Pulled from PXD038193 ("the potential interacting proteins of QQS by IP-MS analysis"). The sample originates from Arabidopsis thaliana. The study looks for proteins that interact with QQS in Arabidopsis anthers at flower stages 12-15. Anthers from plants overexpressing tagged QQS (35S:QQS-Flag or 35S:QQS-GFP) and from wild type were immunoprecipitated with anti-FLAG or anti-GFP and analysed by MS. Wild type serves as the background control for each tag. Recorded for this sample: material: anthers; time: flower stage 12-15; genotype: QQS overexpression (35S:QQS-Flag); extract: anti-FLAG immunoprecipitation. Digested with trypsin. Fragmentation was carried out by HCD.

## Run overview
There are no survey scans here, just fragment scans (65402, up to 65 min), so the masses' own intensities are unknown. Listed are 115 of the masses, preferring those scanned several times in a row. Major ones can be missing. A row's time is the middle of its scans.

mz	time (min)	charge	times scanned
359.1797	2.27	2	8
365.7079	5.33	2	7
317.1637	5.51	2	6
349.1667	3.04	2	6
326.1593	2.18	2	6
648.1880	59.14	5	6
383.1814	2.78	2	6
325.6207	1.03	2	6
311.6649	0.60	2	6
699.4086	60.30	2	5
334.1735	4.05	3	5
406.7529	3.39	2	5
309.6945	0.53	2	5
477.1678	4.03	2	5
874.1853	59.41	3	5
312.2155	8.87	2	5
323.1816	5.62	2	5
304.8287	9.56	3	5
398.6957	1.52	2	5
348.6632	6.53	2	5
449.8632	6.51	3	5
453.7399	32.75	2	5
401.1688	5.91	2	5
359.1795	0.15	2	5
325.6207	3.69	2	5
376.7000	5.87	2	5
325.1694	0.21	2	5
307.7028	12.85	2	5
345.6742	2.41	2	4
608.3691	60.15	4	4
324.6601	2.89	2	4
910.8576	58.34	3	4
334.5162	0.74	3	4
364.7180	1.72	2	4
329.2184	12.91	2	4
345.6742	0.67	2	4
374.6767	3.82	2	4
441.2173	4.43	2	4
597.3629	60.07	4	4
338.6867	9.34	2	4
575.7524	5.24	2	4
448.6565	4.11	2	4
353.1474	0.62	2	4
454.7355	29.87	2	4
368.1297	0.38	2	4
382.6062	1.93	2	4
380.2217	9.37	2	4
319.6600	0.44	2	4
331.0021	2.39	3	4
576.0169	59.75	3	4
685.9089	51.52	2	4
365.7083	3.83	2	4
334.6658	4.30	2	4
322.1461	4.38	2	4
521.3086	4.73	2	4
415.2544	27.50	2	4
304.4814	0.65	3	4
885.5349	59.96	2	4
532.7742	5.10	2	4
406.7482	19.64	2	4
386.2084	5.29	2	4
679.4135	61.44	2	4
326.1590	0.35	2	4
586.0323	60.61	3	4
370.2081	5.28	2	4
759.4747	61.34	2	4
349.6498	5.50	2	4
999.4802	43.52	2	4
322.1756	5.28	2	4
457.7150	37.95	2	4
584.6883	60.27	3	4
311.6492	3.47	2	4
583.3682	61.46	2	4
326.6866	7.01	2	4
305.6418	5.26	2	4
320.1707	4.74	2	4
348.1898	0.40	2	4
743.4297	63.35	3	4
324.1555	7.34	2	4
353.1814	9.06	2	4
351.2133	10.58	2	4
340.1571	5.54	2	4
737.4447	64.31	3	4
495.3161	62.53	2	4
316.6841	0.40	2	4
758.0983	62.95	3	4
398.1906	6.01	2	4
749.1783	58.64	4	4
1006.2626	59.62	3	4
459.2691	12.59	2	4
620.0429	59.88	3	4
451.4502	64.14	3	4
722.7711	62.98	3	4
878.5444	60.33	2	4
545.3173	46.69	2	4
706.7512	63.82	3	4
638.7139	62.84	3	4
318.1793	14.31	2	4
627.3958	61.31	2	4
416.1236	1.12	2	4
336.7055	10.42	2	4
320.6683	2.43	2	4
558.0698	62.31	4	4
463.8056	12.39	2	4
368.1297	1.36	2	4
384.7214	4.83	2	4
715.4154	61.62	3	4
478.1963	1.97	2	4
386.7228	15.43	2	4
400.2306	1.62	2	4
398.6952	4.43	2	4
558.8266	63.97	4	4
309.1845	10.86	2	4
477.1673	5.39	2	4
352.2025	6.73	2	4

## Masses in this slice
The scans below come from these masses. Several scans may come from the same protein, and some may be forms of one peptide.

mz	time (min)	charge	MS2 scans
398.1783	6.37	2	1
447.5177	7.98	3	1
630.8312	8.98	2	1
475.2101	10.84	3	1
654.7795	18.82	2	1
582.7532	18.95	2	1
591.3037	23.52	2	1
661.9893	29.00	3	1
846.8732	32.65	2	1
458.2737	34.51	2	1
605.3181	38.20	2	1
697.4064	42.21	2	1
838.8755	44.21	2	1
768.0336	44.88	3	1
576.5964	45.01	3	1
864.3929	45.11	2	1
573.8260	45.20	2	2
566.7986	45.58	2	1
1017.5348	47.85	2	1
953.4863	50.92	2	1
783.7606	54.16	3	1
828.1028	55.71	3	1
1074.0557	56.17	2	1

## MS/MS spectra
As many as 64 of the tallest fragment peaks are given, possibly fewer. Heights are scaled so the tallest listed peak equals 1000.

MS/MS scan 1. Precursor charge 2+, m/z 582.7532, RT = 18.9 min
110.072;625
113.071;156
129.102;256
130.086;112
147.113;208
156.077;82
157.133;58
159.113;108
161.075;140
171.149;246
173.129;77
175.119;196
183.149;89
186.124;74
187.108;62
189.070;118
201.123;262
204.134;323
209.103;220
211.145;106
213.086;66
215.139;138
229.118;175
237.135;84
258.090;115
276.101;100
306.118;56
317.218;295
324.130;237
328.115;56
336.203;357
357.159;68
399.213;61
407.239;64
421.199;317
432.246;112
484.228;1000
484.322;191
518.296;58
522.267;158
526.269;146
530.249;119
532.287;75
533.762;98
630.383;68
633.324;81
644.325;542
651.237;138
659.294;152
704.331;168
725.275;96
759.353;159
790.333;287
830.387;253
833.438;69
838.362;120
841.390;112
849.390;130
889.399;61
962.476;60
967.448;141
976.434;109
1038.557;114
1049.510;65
Candidate peptides:
1) GMSVMEMSHR: very high
Annotated peaks:
110.072 imm(H)
161.075 a2
175.119 y1
189.070 b2
258.090 b3-H2O
276.101 b3
357.159 b4-H2O
399.213 y3
530.249 y4
659.294 y5
790.333 y6
889.399 y7
976.434 y8

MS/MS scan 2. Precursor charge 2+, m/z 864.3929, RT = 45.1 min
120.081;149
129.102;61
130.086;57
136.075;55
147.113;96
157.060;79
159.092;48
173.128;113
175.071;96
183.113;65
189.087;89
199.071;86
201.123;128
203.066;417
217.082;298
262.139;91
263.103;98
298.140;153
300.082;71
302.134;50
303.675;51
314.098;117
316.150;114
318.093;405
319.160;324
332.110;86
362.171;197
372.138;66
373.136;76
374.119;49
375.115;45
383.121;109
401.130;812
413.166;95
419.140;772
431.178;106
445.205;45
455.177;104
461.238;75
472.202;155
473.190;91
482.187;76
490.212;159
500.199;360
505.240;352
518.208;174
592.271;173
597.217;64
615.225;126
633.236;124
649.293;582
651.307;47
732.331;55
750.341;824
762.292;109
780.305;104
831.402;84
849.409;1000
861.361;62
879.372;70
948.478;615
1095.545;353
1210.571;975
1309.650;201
Candidate peptides:
1) SDDTVDFVVTGSWGDK: very high
Annotated peaks:
120.081 imm(F)
129.102 y1-H2O
130.086 y1-NH3
147.113 y1
159.092 imm(W)
173.128 int(TV-CO)
175.071 a2
183.113 int(TV-H2O)
189.087 int(DT-CO)
199.071 int(DT-H2O)
201.123 int(TV)
203.066 b2
217.082 int(DT)
262.139 y2
263.103 int(DF)
298.140 int(DTV-H2O)
300.082 b3-H2O
302.134 y3-NH3
314.098 int(DDT-H2O)
316.150 int(DTV)
318.093 b3
319.160 y3
332.110 int(DDT)
362.171 int(VDF)
401.130 b4-H2O
419.140 b4
431.178 int(DDTV)
461.238 int(VDFV)
490.212 a5
500.199 b5-H2O
505.240 y4
518.208 b5
592.271 y5
615.225 b6-H2O
633.236 b6
649.293 y6
732.331 y7-H2O
750.341 y7
762.292 b7-H2O
780.305 b7
831.402 y8-H2O
849.409 y8
861.361 b8-H2O
879.372 b8
948.478 y9
1095.545 y10
1210.571 y11
1309.650 y12

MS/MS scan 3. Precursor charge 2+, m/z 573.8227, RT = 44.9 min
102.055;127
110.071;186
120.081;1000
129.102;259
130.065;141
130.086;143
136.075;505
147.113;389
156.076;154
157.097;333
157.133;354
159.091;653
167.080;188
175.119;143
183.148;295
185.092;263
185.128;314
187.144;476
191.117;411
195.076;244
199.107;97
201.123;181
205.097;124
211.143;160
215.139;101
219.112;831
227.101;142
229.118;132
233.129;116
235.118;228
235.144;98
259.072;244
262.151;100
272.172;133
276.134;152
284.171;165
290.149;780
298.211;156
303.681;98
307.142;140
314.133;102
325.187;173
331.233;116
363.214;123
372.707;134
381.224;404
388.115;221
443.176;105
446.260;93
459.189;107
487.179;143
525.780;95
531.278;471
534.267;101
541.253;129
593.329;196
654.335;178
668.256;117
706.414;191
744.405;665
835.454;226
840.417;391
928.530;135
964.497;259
Candidate peptides:
1) FAALPLNLC[Carbamidomethyl]K: very high
Annotated peaks:
120.081 imm(F)
129.102 y1-H2O
130.086 y1-NH3
147.113 y1
191.117 a2
219.112 b2
262.151 a3
290.149 b3
307.142 y2
325.187 int(PLN)
372.707 y6++
534.267 y4
744.405 y6
928.530 y8

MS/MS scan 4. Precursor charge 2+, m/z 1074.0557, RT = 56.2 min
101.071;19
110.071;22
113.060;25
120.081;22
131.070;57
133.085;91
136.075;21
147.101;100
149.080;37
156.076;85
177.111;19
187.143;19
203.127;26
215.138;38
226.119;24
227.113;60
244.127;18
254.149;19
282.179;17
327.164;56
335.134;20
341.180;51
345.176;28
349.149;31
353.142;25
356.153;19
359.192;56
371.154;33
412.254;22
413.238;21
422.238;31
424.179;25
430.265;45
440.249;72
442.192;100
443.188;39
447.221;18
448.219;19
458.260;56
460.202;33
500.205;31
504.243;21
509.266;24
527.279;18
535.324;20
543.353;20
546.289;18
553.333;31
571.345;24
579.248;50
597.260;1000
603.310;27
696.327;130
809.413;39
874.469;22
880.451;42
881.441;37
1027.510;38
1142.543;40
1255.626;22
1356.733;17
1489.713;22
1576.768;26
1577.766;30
Candidate peptides:
1) LTGSVLSSFLDFALVPGSEAH: low
2) LTGSVISSFLDFALVPGSEAH: low
Annotated peaks (first sequence):
110.071 imm(H)
120.081 imm(F)
156.076 y1
187.143 a2
215.138 b2
226.119 int(GSV-H2O)
227.113 y2
244.127 int(GSV)
254.149 b3-H2O
341.180 b4-H2O
345.176 int(TGSV)
356.153 y3
359.192 b4
371.154 int(PGSE)
430.265 a5
440.249 b5-H2O
442.192 int(PGSEA)
443.188 y4
447.221 int(LDFA)
458.260 b5
500.205 y5
553.333 b6-H2O
571.345 b6
579.248 y6-H2O
597.260 y6
696.327 y7
809.413 y8
874.469 b9-H2O
880.451 y9
1027.510 y10
1142.543 y11
1255.626 y12
1489.713 y14
1576.768 y15
1577.766 y15 13C

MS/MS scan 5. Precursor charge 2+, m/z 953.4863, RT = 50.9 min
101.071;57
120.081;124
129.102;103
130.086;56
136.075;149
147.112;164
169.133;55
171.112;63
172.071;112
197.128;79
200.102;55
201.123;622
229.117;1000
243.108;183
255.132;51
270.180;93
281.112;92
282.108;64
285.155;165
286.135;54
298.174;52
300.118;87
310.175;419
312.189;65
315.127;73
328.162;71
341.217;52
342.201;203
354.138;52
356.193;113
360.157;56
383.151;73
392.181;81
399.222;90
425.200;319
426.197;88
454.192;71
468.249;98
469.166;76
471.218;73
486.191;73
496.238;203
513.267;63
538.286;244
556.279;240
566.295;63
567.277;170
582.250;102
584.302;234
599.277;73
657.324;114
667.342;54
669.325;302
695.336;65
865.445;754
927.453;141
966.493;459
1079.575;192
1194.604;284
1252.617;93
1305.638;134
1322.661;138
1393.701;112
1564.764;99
Candidate peptides:
1) DLIGNAQDITPVMLDYK: very high
Annotated peaks:
101.071 imm(Q)
129.102 y1-H2O
130.086 y1-NH3
136.075 imm(Y)
147.112 y1
169.133 int(PV-CO)
171.112 int(IG)
172.071 int(GN)
197.128 int(PV)
200.102 int(AQ)
201.123 a2
229.117 b2
243.108 int(GNA)
285.155 int(IGN)
298.174 int(TPV)
310.175 y2
312.189 int(ITP)
315.127 int(AQD)
342.201 b3
356.193 int(IGNA)
360.157 int(MLD)
392.181 int(LDY)
399.222 b4
425.200 y3
496.238 b5-NH3
513.267 b5
538.286 y4
556.279 int(PVMLD)
566.295 b6-H2O
567.277 b6-NH3
584.302 b6
669.325 y5
695.336 b7-NH3
865.445 y7
966.493 y8
1079.575 y9
1194.604 y10
1305.638 y11-NH3
1322.661 y11
1393.701 y12
1564.764 y14

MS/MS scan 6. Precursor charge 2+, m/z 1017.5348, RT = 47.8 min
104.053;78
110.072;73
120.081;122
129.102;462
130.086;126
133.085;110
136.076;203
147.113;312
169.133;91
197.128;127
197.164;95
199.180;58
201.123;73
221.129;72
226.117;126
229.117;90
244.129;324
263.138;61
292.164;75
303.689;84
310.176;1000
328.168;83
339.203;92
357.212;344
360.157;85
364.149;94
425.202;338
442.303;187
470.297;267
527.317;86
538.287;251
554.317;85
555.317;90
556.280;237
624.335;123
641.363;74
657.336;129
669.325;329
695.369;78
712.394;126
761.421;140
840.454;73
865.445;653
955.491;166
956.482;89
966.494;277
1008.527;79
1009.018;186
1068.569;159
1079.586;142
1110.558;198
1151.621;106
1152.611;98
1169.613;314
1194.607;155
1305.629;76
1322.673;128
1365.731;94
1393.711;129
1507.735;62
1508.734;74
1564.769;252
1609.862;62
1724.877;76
Against scan 5, this peptide measures about 128.10 Da heavier. Recurring here: that scan's y5, y7, y8, y9, y10, y11, y12 and y14. Shifted by that mass: that scan's b2 to 357.212 (b3 here), b3 to 470.297 (b4 here), b4 to 527.317 (b5 here), b5 to 641.363 (b6 here), b6 to 712.394 (b7 here).
Candidate peptides:
1) KDLIGNAQDITPVMLDYK: very high
Annotated peaks:
104.053 imm(M)
129.102 y1-H2O
130.086 y1-NH3
136.076 imm(Y)
147.113 y1
169.133 int(PV-CO)
197.128 int(PV)
201.123 int(DL-CO)
226.117 b2-H2O
229.117 int(DL)
244.129 b2
292.164 y2-H2O
310.176 y2
328.168 int(PVM)
339.203 b3-H2O
357.212 b3
360.157 int(MLD)
425.202 y3
442.303 a4
470.297 b4
527.317 b5
538.287 y4
556.280 int(PVMLD)
624.335 b6-NH3
641.363 b6
669.325 y5
695.369 b7-NH3
712.394 b7
840.454 b8
865.445 y7
955.491 b9
966.494 y8
1008.527 prec-H2O++
1009.018 prec-NH3++
1068.569 b10
1079.586 y9
1151.621 b11-H2O
1169.613 b11
1194.607 y10
1305.629 y11-NH3
1322.673 y11
1365.731 b13
1393.711 y12
1507.735 y13
1508.734 y13 13C
1564.769 y14
1609.862 b15
1724.877 b16

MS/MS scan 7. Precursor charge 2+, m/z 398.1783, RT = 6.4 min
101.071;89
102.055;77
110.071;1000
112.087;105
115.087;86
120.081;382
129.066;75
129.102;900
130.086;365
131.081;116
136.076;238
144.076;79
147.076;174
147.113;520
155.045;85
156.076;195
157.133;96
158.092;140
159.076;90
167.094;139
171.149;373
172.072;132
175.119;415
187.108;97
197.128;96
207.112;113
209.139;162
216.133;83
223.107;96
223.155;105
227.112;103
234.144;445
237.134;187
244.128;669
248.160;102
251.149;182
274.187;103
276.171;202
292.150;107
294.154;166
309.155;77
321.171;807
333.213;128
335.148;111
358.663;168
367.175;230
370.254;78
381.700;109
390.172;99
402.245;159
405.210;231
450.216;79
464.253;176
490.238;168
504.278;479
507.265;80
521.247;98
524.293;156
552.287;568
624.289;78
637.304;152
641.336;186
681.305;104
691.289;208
Candidate peptides:
1) NGC[Carbamidomethyl]MVSK: very high
Annotated peaks:
129.102 y1-H2O
130.086 y1-NH3
144.076 a2
147.113 y1
155.045 b2-NH3
172.072 b2
216.133 y2-H2O
234.144 y2
333.213 y3
464.253 y4
624.289 y5
681.305 y6

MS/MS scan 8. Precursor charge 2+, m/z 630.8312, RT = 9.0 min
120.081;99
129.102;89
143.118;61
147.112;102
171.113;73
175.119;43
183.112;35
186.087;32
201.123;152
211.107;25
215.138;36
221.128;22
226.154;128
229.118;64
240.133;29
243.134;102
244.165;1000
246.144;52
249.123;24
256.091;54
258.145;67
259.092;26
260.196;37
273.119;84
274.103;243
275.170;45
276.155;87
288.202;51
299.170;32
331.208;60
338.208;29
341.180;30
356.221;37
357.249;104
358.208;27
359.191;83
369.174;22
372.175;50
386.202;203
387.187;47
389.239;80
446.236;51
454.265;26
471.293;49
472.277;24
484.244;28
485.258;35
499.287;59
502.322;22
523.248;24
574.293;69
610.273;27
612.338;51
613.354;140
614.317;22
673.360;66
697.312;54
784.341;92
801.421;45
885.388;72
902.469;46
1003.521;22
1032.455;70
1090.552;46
Candidate peptides:
1) VASTTQVQDGVR: very high
Annotated peaks:
143.118 a2
171.113 b2
175.119 y1
240.133 b3-H2O
258.145 b3
331.208 y3
341.180 b4-H2O
359.191 b4
446.236 y4
574.293 y5
673.360 y6
801.421 y7
902.469 y8
1003.521 y9
1090.552 y10

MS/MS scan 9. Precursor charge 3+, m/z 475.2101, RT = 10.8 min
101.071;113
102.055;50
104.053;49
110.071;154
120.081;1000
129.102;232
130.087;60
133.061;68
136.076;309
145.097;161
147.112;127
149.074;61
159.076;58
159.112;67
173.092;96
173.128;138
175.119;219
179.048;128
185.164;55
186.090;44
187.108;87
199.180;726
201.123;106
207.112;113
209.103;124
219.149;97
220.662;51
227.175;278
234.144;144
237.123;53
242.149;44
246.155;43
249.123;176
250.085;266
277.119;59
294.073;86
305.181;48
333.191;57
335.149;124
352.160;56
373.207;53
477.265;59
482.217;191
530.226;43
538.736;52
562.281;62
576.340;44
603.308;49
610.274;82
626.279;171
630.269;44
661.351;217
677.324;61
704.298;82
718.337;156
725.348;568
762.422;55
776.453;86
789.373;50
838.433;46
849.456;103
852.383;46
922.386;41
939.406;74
Candidate peptides:
1) FEAHSNQQFC[Carbamidomethyl]R: very high
Annotated peaks:
101.071 imm(Q)
102.055 imm(E)
110.071 imm(H)
120.081 imm(F)
175.119 y1
249.123 a2
277.119 b2
335.149 y2
482.217 y3
530.226 y8-NH3++
538.736 y8++
610.274 y4
630.269 y10-NH3++
852.383 y6
922.386 y7-NH3
939.406 y7

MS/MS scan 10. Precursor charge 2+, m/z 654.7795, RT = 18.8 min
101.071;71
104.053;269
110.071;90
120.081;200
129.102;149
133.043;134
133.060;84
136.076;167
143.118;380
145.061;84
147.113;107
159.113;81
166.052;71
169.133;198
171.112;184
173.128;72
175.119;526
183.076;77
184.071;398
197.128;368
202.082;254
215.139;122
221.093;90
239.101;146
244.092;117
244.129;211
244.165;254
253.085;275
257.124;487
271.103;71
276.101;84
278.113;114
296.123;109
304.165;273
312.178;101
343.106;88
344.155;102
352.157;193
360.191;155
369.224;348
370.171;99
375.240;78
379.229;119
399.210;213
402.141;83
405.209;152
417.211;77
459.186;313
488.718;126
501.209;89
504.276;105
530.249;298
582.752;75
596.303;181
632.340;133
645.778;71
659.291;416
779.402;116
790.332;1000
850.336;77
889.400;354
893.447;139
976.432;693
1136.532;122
Relative to scan 1, the neutral mass is about 144.05 Da heavier. Shared peaks include that scan's y1, y3, y4, y5, y6, y7 and y8.
Candidate peptides:
1) GSGMSVMEMSHR: very high
Annotated peaks:
104.053 imm(M)
110.071 imm(H)
145.061 b2
175.119 y1
184.071 b3-H2O
202.082 b3
276.101 int(SGM)
312.178 y2
399.210 y3
402.141 b5-H2O
488.718 y8++
501.209 b6-H2O
530.249 y4
582.752 y10++
645.778 prec-H2O++
659.291 y5
790.332 y6
889.400 y7
976.432 y8

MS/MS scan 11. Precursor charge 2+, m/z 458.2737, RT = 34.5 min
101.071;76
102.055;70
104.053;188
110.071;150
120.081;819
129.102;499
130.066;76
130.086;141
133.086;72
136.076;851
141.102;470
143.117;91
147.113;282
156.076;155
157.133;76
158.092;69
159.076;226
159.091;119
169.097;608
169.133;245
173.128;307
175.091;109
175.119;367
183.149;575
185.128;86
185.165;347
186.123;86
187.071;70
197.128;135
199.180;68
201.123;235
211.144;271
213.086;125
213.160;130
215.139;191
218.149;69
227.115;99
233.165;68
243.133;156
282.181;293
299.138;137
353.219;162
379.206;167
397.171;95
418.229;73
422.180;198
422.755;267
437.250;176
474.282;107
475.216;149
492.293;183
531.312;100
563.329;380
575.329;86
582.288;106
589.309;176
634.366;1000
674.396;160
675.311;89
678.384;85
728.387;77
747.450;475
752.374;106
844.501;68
Candidate peptides:
1) APIAALGFR: very high
Annotated peaks:
120.081 imm(F)
141.102 a2
158.092 y1-NH3
169.097 b2
175.119 y1
282.181 b3
353.219 b4
379.206 y3
422.755 y8++
474.282 y4-H2O
492.293 y4
563.329 y5
634.366 y6
747.450 y7
844.501 y8

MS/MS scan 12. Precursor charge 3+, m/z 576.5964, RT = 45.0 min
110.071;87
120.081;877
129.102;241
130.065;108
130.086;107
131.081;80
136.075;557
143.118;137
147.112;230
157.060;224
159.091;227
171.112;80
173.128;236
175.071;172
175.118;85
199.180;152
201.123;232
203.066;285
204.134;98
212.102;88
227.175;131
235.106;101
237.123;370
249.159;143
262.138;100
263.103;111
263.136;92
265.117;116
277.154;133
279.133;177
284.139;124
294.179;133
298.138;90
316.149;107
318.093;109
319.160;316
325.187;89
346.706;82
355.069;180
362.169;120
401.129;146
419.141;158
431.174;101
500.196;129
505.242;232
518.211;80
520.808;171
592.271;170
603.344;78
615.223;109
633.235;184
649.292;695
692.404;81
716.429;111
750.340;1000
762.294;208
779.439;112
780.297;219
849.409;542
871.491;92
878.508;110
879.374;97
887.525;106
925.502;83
The same neutral mass as scan 2, at another charge and at about the same time. Recurring here: scan 2's y1, y2, y3, y4, y5, y6, y7 and y8.
Candidate peptides:
1) SDDTVDFVVTGSWGDK: very high
Annotated peaks:
120.081 imm(F)
129.102 y1-H2O
130.086 y1-NH3
147.112 y1
159.091 imm(W)
173.128 int(TV-CO)
175.071 a2
201.123 int(TV)
203.066 b2
235.106 int(DF-CO)
262.138 y2
263.103 int(DF)
298.138 int(DTV-H2O)
316.149 int(DTV)
318.093 b3
319.160 y3
362.169 int(VDF)
401.129 b4-H2O
419.141 b4
431.174 int(DDTV)
500.196 b5-H2O
505.242 y4
518.211 b5
592.271 y5
615.223 b6-H2O
633.235 b6
649.292 y6
750.340 y7
762.294 b7-H2O
780.297 b7
849.409 y8
879.374 b8

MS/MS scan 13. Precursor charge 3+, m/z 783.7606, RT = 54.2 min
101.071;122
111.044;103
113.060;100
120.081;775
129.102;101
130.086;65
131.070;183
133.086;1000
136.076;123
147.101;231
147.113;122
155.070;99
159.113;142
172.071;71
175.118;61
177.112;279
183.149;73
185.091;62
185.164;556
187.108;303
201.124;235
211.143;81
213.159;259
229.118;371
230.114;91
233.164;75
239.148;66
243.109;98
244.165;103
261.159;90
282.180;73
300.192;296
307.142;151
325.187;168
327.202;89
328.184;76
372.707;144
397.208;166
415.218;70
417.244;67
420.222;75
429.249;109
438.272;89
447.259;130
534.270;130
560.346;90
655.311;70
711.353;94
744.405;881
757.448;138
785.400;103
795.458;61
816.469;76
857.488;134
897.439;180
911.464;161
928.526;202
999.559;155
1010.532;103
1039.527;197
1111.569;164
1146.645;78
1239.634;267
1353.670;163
Against scan 3, the neutral mass is about 1202.63 Da heavier. The peaks in common include that scan's y1, y2, y4, y6, y6++ and y8.
Candidate peptides:
1) SVLFLQGGATTQFAALPLNLC[Carbamidomethyl]K: very high
Annotated peaks:
101.071 imm(Q)
120.081 imm(F)
129.102 y1-H2O
130.086 y1-NH3
147.113 y1
159.113 a2
187.108 b2
230.114 int(GAT)
243.109 int(QGG)
282.180 b3-H2O
300.192 b3
307.142 y2
325.187 int(PLN)
372.707 y6++
420.222 y3
429.249 y7++
438.272 int(LPLN)
447.259 b4
534.270 y4
560.346 b5
744.405 y6
857.488 y7
928.526 y8
999.559 y9

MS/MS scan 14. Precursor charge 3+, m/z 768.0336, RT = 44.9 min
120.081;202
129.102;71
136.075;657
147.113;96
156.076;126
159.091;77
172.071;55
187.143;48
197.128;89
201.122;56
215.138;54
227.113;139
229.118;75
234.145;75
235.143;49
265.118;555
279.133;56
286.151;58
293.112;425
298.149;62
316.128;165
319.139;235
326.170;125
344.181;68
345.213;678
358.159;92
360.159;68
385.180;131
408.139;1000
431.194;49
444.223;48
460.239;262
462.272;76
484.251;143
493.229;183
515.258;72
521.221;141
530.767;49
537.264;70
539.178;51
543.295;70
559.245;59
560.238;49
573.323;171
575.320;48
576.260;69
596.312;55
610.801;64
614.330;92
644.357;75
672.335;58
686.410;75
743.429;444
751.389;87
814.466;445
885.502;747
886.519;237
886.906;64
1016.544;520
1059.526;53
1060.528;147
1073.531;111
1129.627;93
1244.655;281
Candidate peptides:
1) NGFLVADMSSNFC[Carbamidomethyl]SKPVDVSK: high
Annotated peaks:
120.081 imm(F)
129.102 y1-H2O
147.113 y1
172.071 b2
234.145 y2
319.139 b3
644.357 y6
Further peaks fit a co-eluting peptide: YEDLMAAGIIDPTK (2+, m/z 768.88): b2 293.112, y3 345.213, b3 408.139, y4 460.239, b4 521.221, y5 573.323, y6 686.410, y7 743.429, y8 814.466, y9 885.502, y10 1016.544, y11 1129.627, y12 1244.655

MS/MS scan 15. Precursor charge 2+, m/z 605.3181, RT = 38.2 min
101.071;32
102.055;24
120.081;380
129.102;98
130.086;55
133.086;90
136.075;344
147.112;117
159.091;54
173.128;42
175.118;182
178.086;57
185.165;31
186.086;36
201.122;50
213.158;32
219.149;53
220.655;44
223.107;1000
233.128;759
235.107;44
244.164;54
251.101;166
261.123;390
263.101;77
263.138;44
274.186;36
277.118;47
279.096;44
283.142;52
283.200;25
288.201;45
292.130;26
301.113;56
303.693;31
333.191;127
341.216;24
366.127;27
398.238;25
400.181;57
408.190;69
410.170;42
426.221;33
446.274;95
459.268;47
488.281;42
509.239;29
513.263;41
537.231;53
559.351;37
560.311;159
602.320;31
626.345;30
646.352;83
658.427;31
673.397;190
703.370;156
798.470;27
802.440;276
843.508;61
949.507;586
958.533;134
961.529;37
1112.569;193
Candidate peptides:
1) PYFELTNAVR: very high
Annotated peaks:
102.055 imm(E)
120.081 imm(F)
136.075 imm(Y)
175.118 y1
186.086 int(NA)
233.128 a2
261.123 b2
274.186 y2
277.118 int(FE)
408.190 b3
459.268 y4
509.239 a4
537.231 b4
560.311 y5
673.397 y6
802.440 y7
949.507 y8
1112.569 y9

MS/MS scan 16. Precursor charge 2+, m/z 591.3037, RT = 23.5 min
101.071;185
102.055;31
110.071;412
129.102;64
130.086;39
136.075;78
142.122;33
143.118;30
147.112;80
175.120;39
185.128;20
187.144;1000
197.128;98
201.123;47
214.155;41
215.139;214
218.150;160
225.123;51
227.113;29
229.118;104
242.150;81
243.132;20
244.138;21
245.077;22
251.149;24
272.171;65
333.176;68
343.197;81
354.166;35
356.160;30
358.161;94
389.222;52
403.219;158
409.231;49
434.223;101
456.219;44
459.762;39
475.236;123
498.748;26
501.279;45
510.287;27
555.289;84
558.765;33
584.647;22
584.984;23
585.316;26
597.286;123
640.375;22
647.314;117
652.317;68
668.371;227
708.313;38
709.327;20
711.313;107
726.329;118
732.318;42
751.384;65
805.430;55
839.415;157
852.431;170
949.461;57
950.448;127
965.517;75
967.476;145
Candidate peptides:
1) TIQLEYTDAK: very high
Annotated peaks:
101.071 imm(Q)
102.055 imm(E)
129.102 y1-H2O
130.086 y1-NH3
136.075 imm(Y)
147.112 y1
187.144 a2
197.128 b2-H2O
201.123 y2-NH3
214.155 int(IQ-CO)
215.139 b2
218.150 y2
225.123 int(LE-H2O)
242.150 int(IQ)
243.132 int(LE)
333.176 y3
343.197 b3
434.223 y4
475.236 y8-H2O++
597.286 y5
708.313 y6-H2O
726.329 y6
839.415 y7
949.461 y8-H2O
950.448 y8-NH3
967.476 y8

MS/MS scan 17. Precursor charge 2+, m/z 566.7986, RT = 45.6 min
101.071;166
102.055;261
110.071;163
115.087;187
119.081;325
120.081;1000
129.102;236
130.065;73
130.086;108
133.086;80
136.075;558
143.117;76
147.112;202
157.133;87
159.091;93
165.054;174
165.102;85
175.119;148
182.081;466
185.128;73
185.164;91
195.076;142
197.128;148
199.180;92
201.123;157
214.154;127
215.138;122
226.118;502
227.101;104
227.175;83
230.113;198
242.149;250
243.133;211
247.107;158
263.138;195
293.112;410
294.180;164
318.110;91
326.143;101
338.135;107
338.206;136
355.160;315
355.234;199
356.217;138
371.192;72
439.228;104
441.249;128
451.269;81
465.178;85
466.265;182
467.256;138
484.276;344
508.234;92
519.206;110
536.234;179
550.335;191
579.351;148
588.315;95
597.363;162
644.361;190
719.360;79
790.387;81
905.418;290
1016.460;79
Candidate peptides:
1) QLLEIPQEY: very high
Annotated peaks:
101.071 a1
102.055 imm(E)
136.075 imm(Y)
182.081 y1
214.154 a2
242.149 b2
293.112 y2-H2O
338.206 b3-NH3
355.160 int(PQE)
355.234 b3
356.217 int(LLE)
466.265 b4-H2O
484.276 b4
519.206 y4-NH3
536.234 y4
579.351 b5-H2O
597.363 b5

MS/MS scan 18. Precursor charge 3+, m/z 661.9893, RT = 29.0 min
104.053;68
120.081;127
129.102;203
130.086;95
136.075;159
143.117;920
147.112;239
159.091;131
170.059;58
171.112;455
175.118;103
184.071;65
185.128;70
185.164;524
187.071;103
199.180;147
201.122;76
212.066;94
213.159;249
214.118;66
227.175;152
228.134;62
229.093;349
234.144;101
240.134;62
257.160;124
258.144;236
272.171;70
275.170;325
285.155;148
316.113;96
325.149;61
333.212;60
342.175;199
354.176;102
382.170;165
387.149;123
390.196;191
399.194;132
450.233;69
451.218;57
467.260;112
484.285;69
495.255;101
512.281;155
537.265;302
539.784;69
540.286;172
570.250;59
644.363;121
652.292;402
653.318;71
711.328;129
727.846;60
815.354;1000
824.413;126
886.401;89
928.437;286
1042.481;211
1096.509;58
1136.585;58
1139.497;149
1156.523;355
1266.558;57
Compared with scan 14, this peptide measures about 318.13 Da lighter. Recurring here: that scan's y1, y2 and y6.
Candidate peptides:
1) LVADMSSNFC[Carbamidomethyl]SKPVDVSK: high
Annotated peaks:
104.053 imm(M)
120.081 imm(F)
129.102 y1-H2O
130.086 y1-NH3
147.112 y1
185.164 a2
213.159 b2
234.144 y2
333.212 y3
644.363 y6
727.846 y13++
886.401 y16++

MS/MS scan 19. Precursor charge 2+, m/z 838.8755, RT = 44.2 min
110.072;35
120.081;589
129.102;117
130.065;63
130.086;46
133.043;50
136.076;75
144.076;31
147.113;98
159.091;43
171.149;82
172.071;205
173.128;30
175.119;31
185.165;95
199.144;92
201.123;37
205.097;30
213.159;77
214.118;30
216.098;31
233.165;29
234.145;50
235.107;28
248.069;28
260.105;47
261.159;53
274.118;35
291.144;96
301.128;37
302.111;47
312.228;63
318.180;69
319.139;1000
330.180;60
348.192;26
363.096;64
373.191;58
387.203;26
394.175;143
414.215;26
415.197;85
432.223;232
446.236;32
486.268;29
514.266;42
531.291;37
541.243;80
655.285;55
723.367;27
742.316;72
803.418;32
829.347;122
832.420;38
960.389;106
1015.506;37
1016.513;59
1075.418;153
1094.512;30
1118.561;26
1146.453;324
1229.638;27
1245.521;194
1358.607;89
Against scan 14, the neutral mass is about 625.34 Da lighter. The peaks in common include scan 14's b2, b3, y1 and y2.
Candidate peptides:
1) NGFLVADMSSNFC[Carbamidomethyl]SK: very high
Annotated peaks:
120.081 imm(F)
129.102 y1-H2O
130.086 y1-NH3
133.043 imm(C(cam))
144.076 a2
147.113 y1
172.071 b2
185.165 int(LV-CO)
205.097 int(GF)
213.159 int(LV)
233.165 int(FL-CO)
234.145 y2
248.069 int(C[Carbamidomethyl]S)
261.159 int(FL)
291.144 a3
301.128 b3-H2O
302.111 b3-NH3
318.180 int(GFL)
319.139 b3
394.175 y3
414.215 b4-H2O
415.197 b4-NH3
432.223 b4
514.266 b5-NH3
531.291 b5
541.243 y4
655.285 y5
742.316 y6
829.347 y7
960.389 y8
1075.418 y9
1146.453 y10
1245.521 y11
1358.607 y12

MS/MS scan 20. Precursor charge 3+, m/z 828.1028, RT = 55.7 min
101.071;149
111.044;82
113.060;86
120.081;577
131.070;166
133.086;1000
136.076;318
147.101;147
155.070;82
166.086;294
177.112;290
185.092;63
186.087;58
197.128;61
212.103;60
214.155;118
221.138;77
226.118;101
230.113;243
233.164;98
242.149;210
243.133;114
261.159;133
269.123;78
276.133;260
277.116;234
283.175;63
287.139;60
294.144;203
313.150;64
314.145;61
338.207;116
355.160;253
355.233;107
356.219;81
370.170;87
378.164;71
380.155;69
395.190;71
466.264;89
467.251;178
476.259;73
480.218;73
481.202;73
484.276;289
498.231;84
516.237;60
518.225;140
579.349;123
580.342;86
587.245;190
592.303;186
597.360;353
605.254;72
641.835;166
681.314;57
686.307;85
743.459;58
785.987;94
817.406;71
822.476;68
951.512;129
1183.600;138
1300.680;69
Relative to scan 17, the neutral mass is about 1349.70 Da heavier. Shared peaks include scan 17's b2, b3, b4 and b5.
Candidate peptides:
1) QLLEIPQEYSVLFLQGGATTQF: very high
Annotated peaks:
101.071 a1
120.081 imm(F)
136.076 imm(Y)
166.086 y1
186.087 int(QG)
212.103 int(TQ-H2O)
214.155 a2
226.118 int(PQ)
230.113 int(TQ)
233.164 int(LF-CO)
242.149 b2
243.133 int(LE)
261.159 int(LF)
276.133 y2-H2O
277.116 y2-NH3
294.144 y2
314.145 int(QGGA)
338.207 b3-NH3
355.160 int(PQE)
355.233 b3
356.219 int(LLE)
378.164 y3-NH3
395.190 y3
466.264 b4-H2O
467.251 b4-NH3
484.276 b4
518.225 int(PQEY)
579.349 b5-H2O
597.360 b5
605.254 int(PQEYS)
681.314 y7
822.476 b7
951.512 b8
1183.600 b10-H2O
1300.680 b11

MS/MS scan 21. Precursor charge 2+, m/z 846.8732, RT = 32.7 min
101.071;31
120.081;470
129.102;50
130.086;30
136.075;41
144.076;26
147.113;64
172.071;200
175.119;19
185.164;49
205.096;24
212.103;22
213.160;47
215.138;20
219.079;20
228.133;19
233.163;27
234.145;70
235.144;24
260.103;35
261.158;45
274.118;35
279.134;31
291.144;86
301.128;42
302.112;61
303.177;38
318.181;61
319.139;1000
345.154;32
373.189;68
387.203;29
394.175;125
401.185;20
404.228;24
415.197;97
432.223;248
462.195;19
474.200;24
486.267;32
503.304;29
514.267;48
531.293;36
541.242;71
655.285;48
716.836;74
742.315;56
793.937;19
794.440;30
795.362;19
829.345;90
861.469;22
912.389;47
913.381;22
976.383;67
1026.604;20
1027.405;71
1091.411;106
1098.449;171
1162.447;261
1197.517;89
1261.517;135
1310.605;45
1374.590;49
Against scan 19, this peptide measures about 16.00 Da heavier. Recurring here: scan 19's b5, y1, y2, y3, y4, y5, y6 and y7. Shifted by that mass: that scan's y8 to 976.383, y9 to 1091.411, y10 to 1162.447, y11 to 1261.517, y12 to 1374.590.
Candidate peptides:
1) NGFLVADM[Oxidation]SSNFC[Carbamidomethyl]SK: very high
Annotated peaks:
120.081 imm(F)
129.102 y1-H2O
130.086 y1-NH3
144.076 a2
147.113 y1
172.071 b2
185.164 int(LV-CO)
205.096 int(GF)
213.160 int(LV)
233.163 int(FL-CO)
234.145 y2
261.158 int(FL)
291.144 a3
301.128 b3-H2O
302.112 b3-NH3
318.181 int(GFL)
319.139 b3
394.175 y3
404.228 a4
415.197 b4-NH3
432.223 b4
514.267 b5-NH3
531.293 b5
541.242 y4
655.285 y5
742.315 y6
829.345 y7
912.389 y8-CH4SO
976.383 y8
1091.411 y9
1098.449 y10-CH4SO
1162.447 y10
1197.517 y11-CH4SO
1261.517 y11
1310.605 y12-CH4SO
1374.590 y12

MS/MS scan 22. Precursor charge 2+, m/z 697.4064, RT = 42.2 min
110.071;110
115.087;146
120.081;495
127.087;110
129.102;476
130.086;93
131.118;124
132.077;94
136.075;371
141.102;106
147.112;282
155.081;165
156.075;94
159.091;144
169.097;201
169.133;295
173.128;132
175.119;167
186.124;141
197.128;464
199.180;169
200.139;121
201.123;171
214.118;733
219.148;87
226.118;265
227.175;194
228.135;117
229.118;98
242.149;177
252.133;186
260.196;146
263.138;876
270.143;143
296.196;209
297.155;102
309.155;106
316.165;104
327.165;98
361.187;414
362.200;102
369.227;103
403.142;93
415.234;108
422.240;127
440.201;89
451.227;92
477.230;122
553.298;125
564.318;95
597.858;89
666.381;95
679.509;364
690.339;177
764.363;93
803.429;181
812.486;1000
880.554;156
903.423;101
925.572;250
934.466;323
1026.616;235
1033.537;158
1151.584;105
Candidate peptides:
1) AAGPATLPENVLLK: very high
Annotated peaks:
115.087 a2
129.102 y1-H2O
130.086 y1-NH3
147.112 y1
260.196 y2
297.155 b4
451.227 b6-H2O
564.318 b7-H2O
597.858 y11++
812.486 y7
925.572 y8
1026.616 y9

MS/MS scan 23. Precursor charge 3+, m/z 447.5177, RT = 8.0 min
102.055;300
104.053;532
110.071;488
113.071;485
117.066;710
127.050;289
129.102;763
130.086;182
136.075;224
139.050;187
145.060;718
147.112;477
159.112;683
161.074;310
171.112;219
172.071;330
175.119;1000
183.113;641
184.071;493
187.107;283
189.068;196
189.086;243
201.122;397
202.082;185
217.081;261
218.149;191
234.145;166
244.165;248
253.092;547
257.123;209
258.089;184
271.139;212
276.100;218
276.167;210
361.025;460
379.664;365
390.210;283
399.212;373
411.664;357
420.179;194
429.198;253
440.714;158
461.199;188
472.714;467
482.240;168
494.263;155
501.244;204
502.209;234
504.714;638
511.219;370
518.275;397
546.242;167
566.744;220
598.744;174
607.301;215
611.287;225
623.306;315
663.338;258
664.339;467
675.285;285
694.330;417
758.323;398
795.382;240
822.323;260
Relative to scan 10, this peptide measures about 31.99 Da heavier. Recurring here: that scan's b2, b3, y1 and y3. Moved by the same mass, divided by the ion's charge: that scan's y6 to 822.323, y8++ to 504.714, y10++ to 598.744.
Candidate peptides:
1) GSGMSVM[Oxidation]EM[Oxidation]SHR: very high
Annotated peaks:
102.055 imm(E)
104.053 imm(M)
110.071 imm(H)
117.066 a2
127.050 b2-H2O
145.060 b2
175.119 y1
184.071 b3-H2O
202.082 b3
258.089 int(SGM-H2O)
276.100 int(SGM)
379.664 y6-CH4SO++
399.212 y3
411.664 y6++
429.198 y7-CH4SO++
461.199 y7++
472.714 y8-CH4SO++
504.714 y8++
546.242 y4
566.744 y10-CH4SO++
598.744 y10++
611.287 y5-CH4SO
675.285 y5
758.323 y6-CH4SO
822.323 y6

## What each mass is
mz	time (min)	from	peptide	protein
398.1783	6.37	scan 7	NGC[Carbamidomethyl]MVSK	RPN3A (or a close relative)
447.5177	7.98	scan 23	GSGMSVM[Oxidation]EM[Oxidation]SHR	PSAT1 (or a close relative)
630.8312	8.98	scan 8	VASTTQVQDGVR	PSAT1
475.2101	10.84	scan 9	FEAHSNQQFC[Carbamidomethyl]R	RPN3A (or a close relative)
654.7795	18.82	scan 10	GSGMSVMEMSHR	PSAT1 (or a close relative)
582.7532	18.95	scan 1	GMSVMEMSHR	PSAT1 (or a close relative)
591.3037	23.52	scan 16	TIQLEYTDAK	RPN3A (or a close relative)
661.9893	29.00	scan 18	LVADMSSNFC[Carbamidomethyl]SKPVDVSK	PSAT1
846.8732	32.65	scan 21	NGFLVADM[Oxidation]SSNFC[Carbamidomethyl]SK	PSAT1
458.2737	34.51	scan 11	APIAALGFR	RPN3A
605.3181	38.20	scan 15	PYFELTNAVR	RPN3A (or a close relative)
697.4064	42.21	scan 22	AAGPATLPENVLLK	PSAT1
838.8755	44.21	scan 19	NGFLVADMSSNFC[Carbamidomethyl]SK	PSAT1
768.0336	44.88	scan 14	NGFLVADMSSNFC[Carbamidomethyl]SKPVDVSK	PSAT1
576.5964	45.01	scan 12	SDDTVDFVVTGSWGDK	PSAT1
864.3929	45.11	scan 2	SDDTVDFVVTGSWGDK	PSAT1
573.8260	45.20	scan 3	FAALPLNLC[Carbamidomethyl]K	PSAT1 (or a close relative)
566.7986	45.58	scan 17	QLLEIPQEY	PSAT1
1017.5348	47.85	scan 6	KDLIGNAQDITPVMLDYK	PSAT1
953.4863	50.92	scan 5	DLIGNAQDITPVMLDYK	PSAT1
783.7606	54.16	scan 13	SVLFLQGGATTQFAALPLNLC[Carbamidomethyl]K	PSAT1 (or a close relative)
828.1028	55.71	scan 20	QLLEIPQEYSVLFLQGGATTQF	PSAT1
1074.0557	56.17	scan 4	LTGSVLSSFLDFALVPGSEAH (I or L uncertain)	RPN3A (or a close relative)

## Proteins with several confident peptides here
- Scans 1, 2, 3, 5, 6, 8, 10, 12, 13, 14, 17, 18, 19, 20, 21, 22 and 23: 14 peptides of Phosphoserine aminotransferase 1, chloroplastic (PSAT1, Q96255). These scans cover residues 52-63, 77-90, 100-111, 128-174, 235-255 and 279-296 of its 430 residues. 4 of the peptides could also come from a close relative.
- Scans 4, 7, 9, 11, 15 and 16: 6 peptides of 26S proteasome non-ATPase regulatory subunit 3 homolog A (RPN3A, Q9LNU4). These scans cover residues 61-81, 231-241, 251-260, 270-278, 312-321 and 411-417 of its 488 residues. 5 of the peptides could also come from a close relative.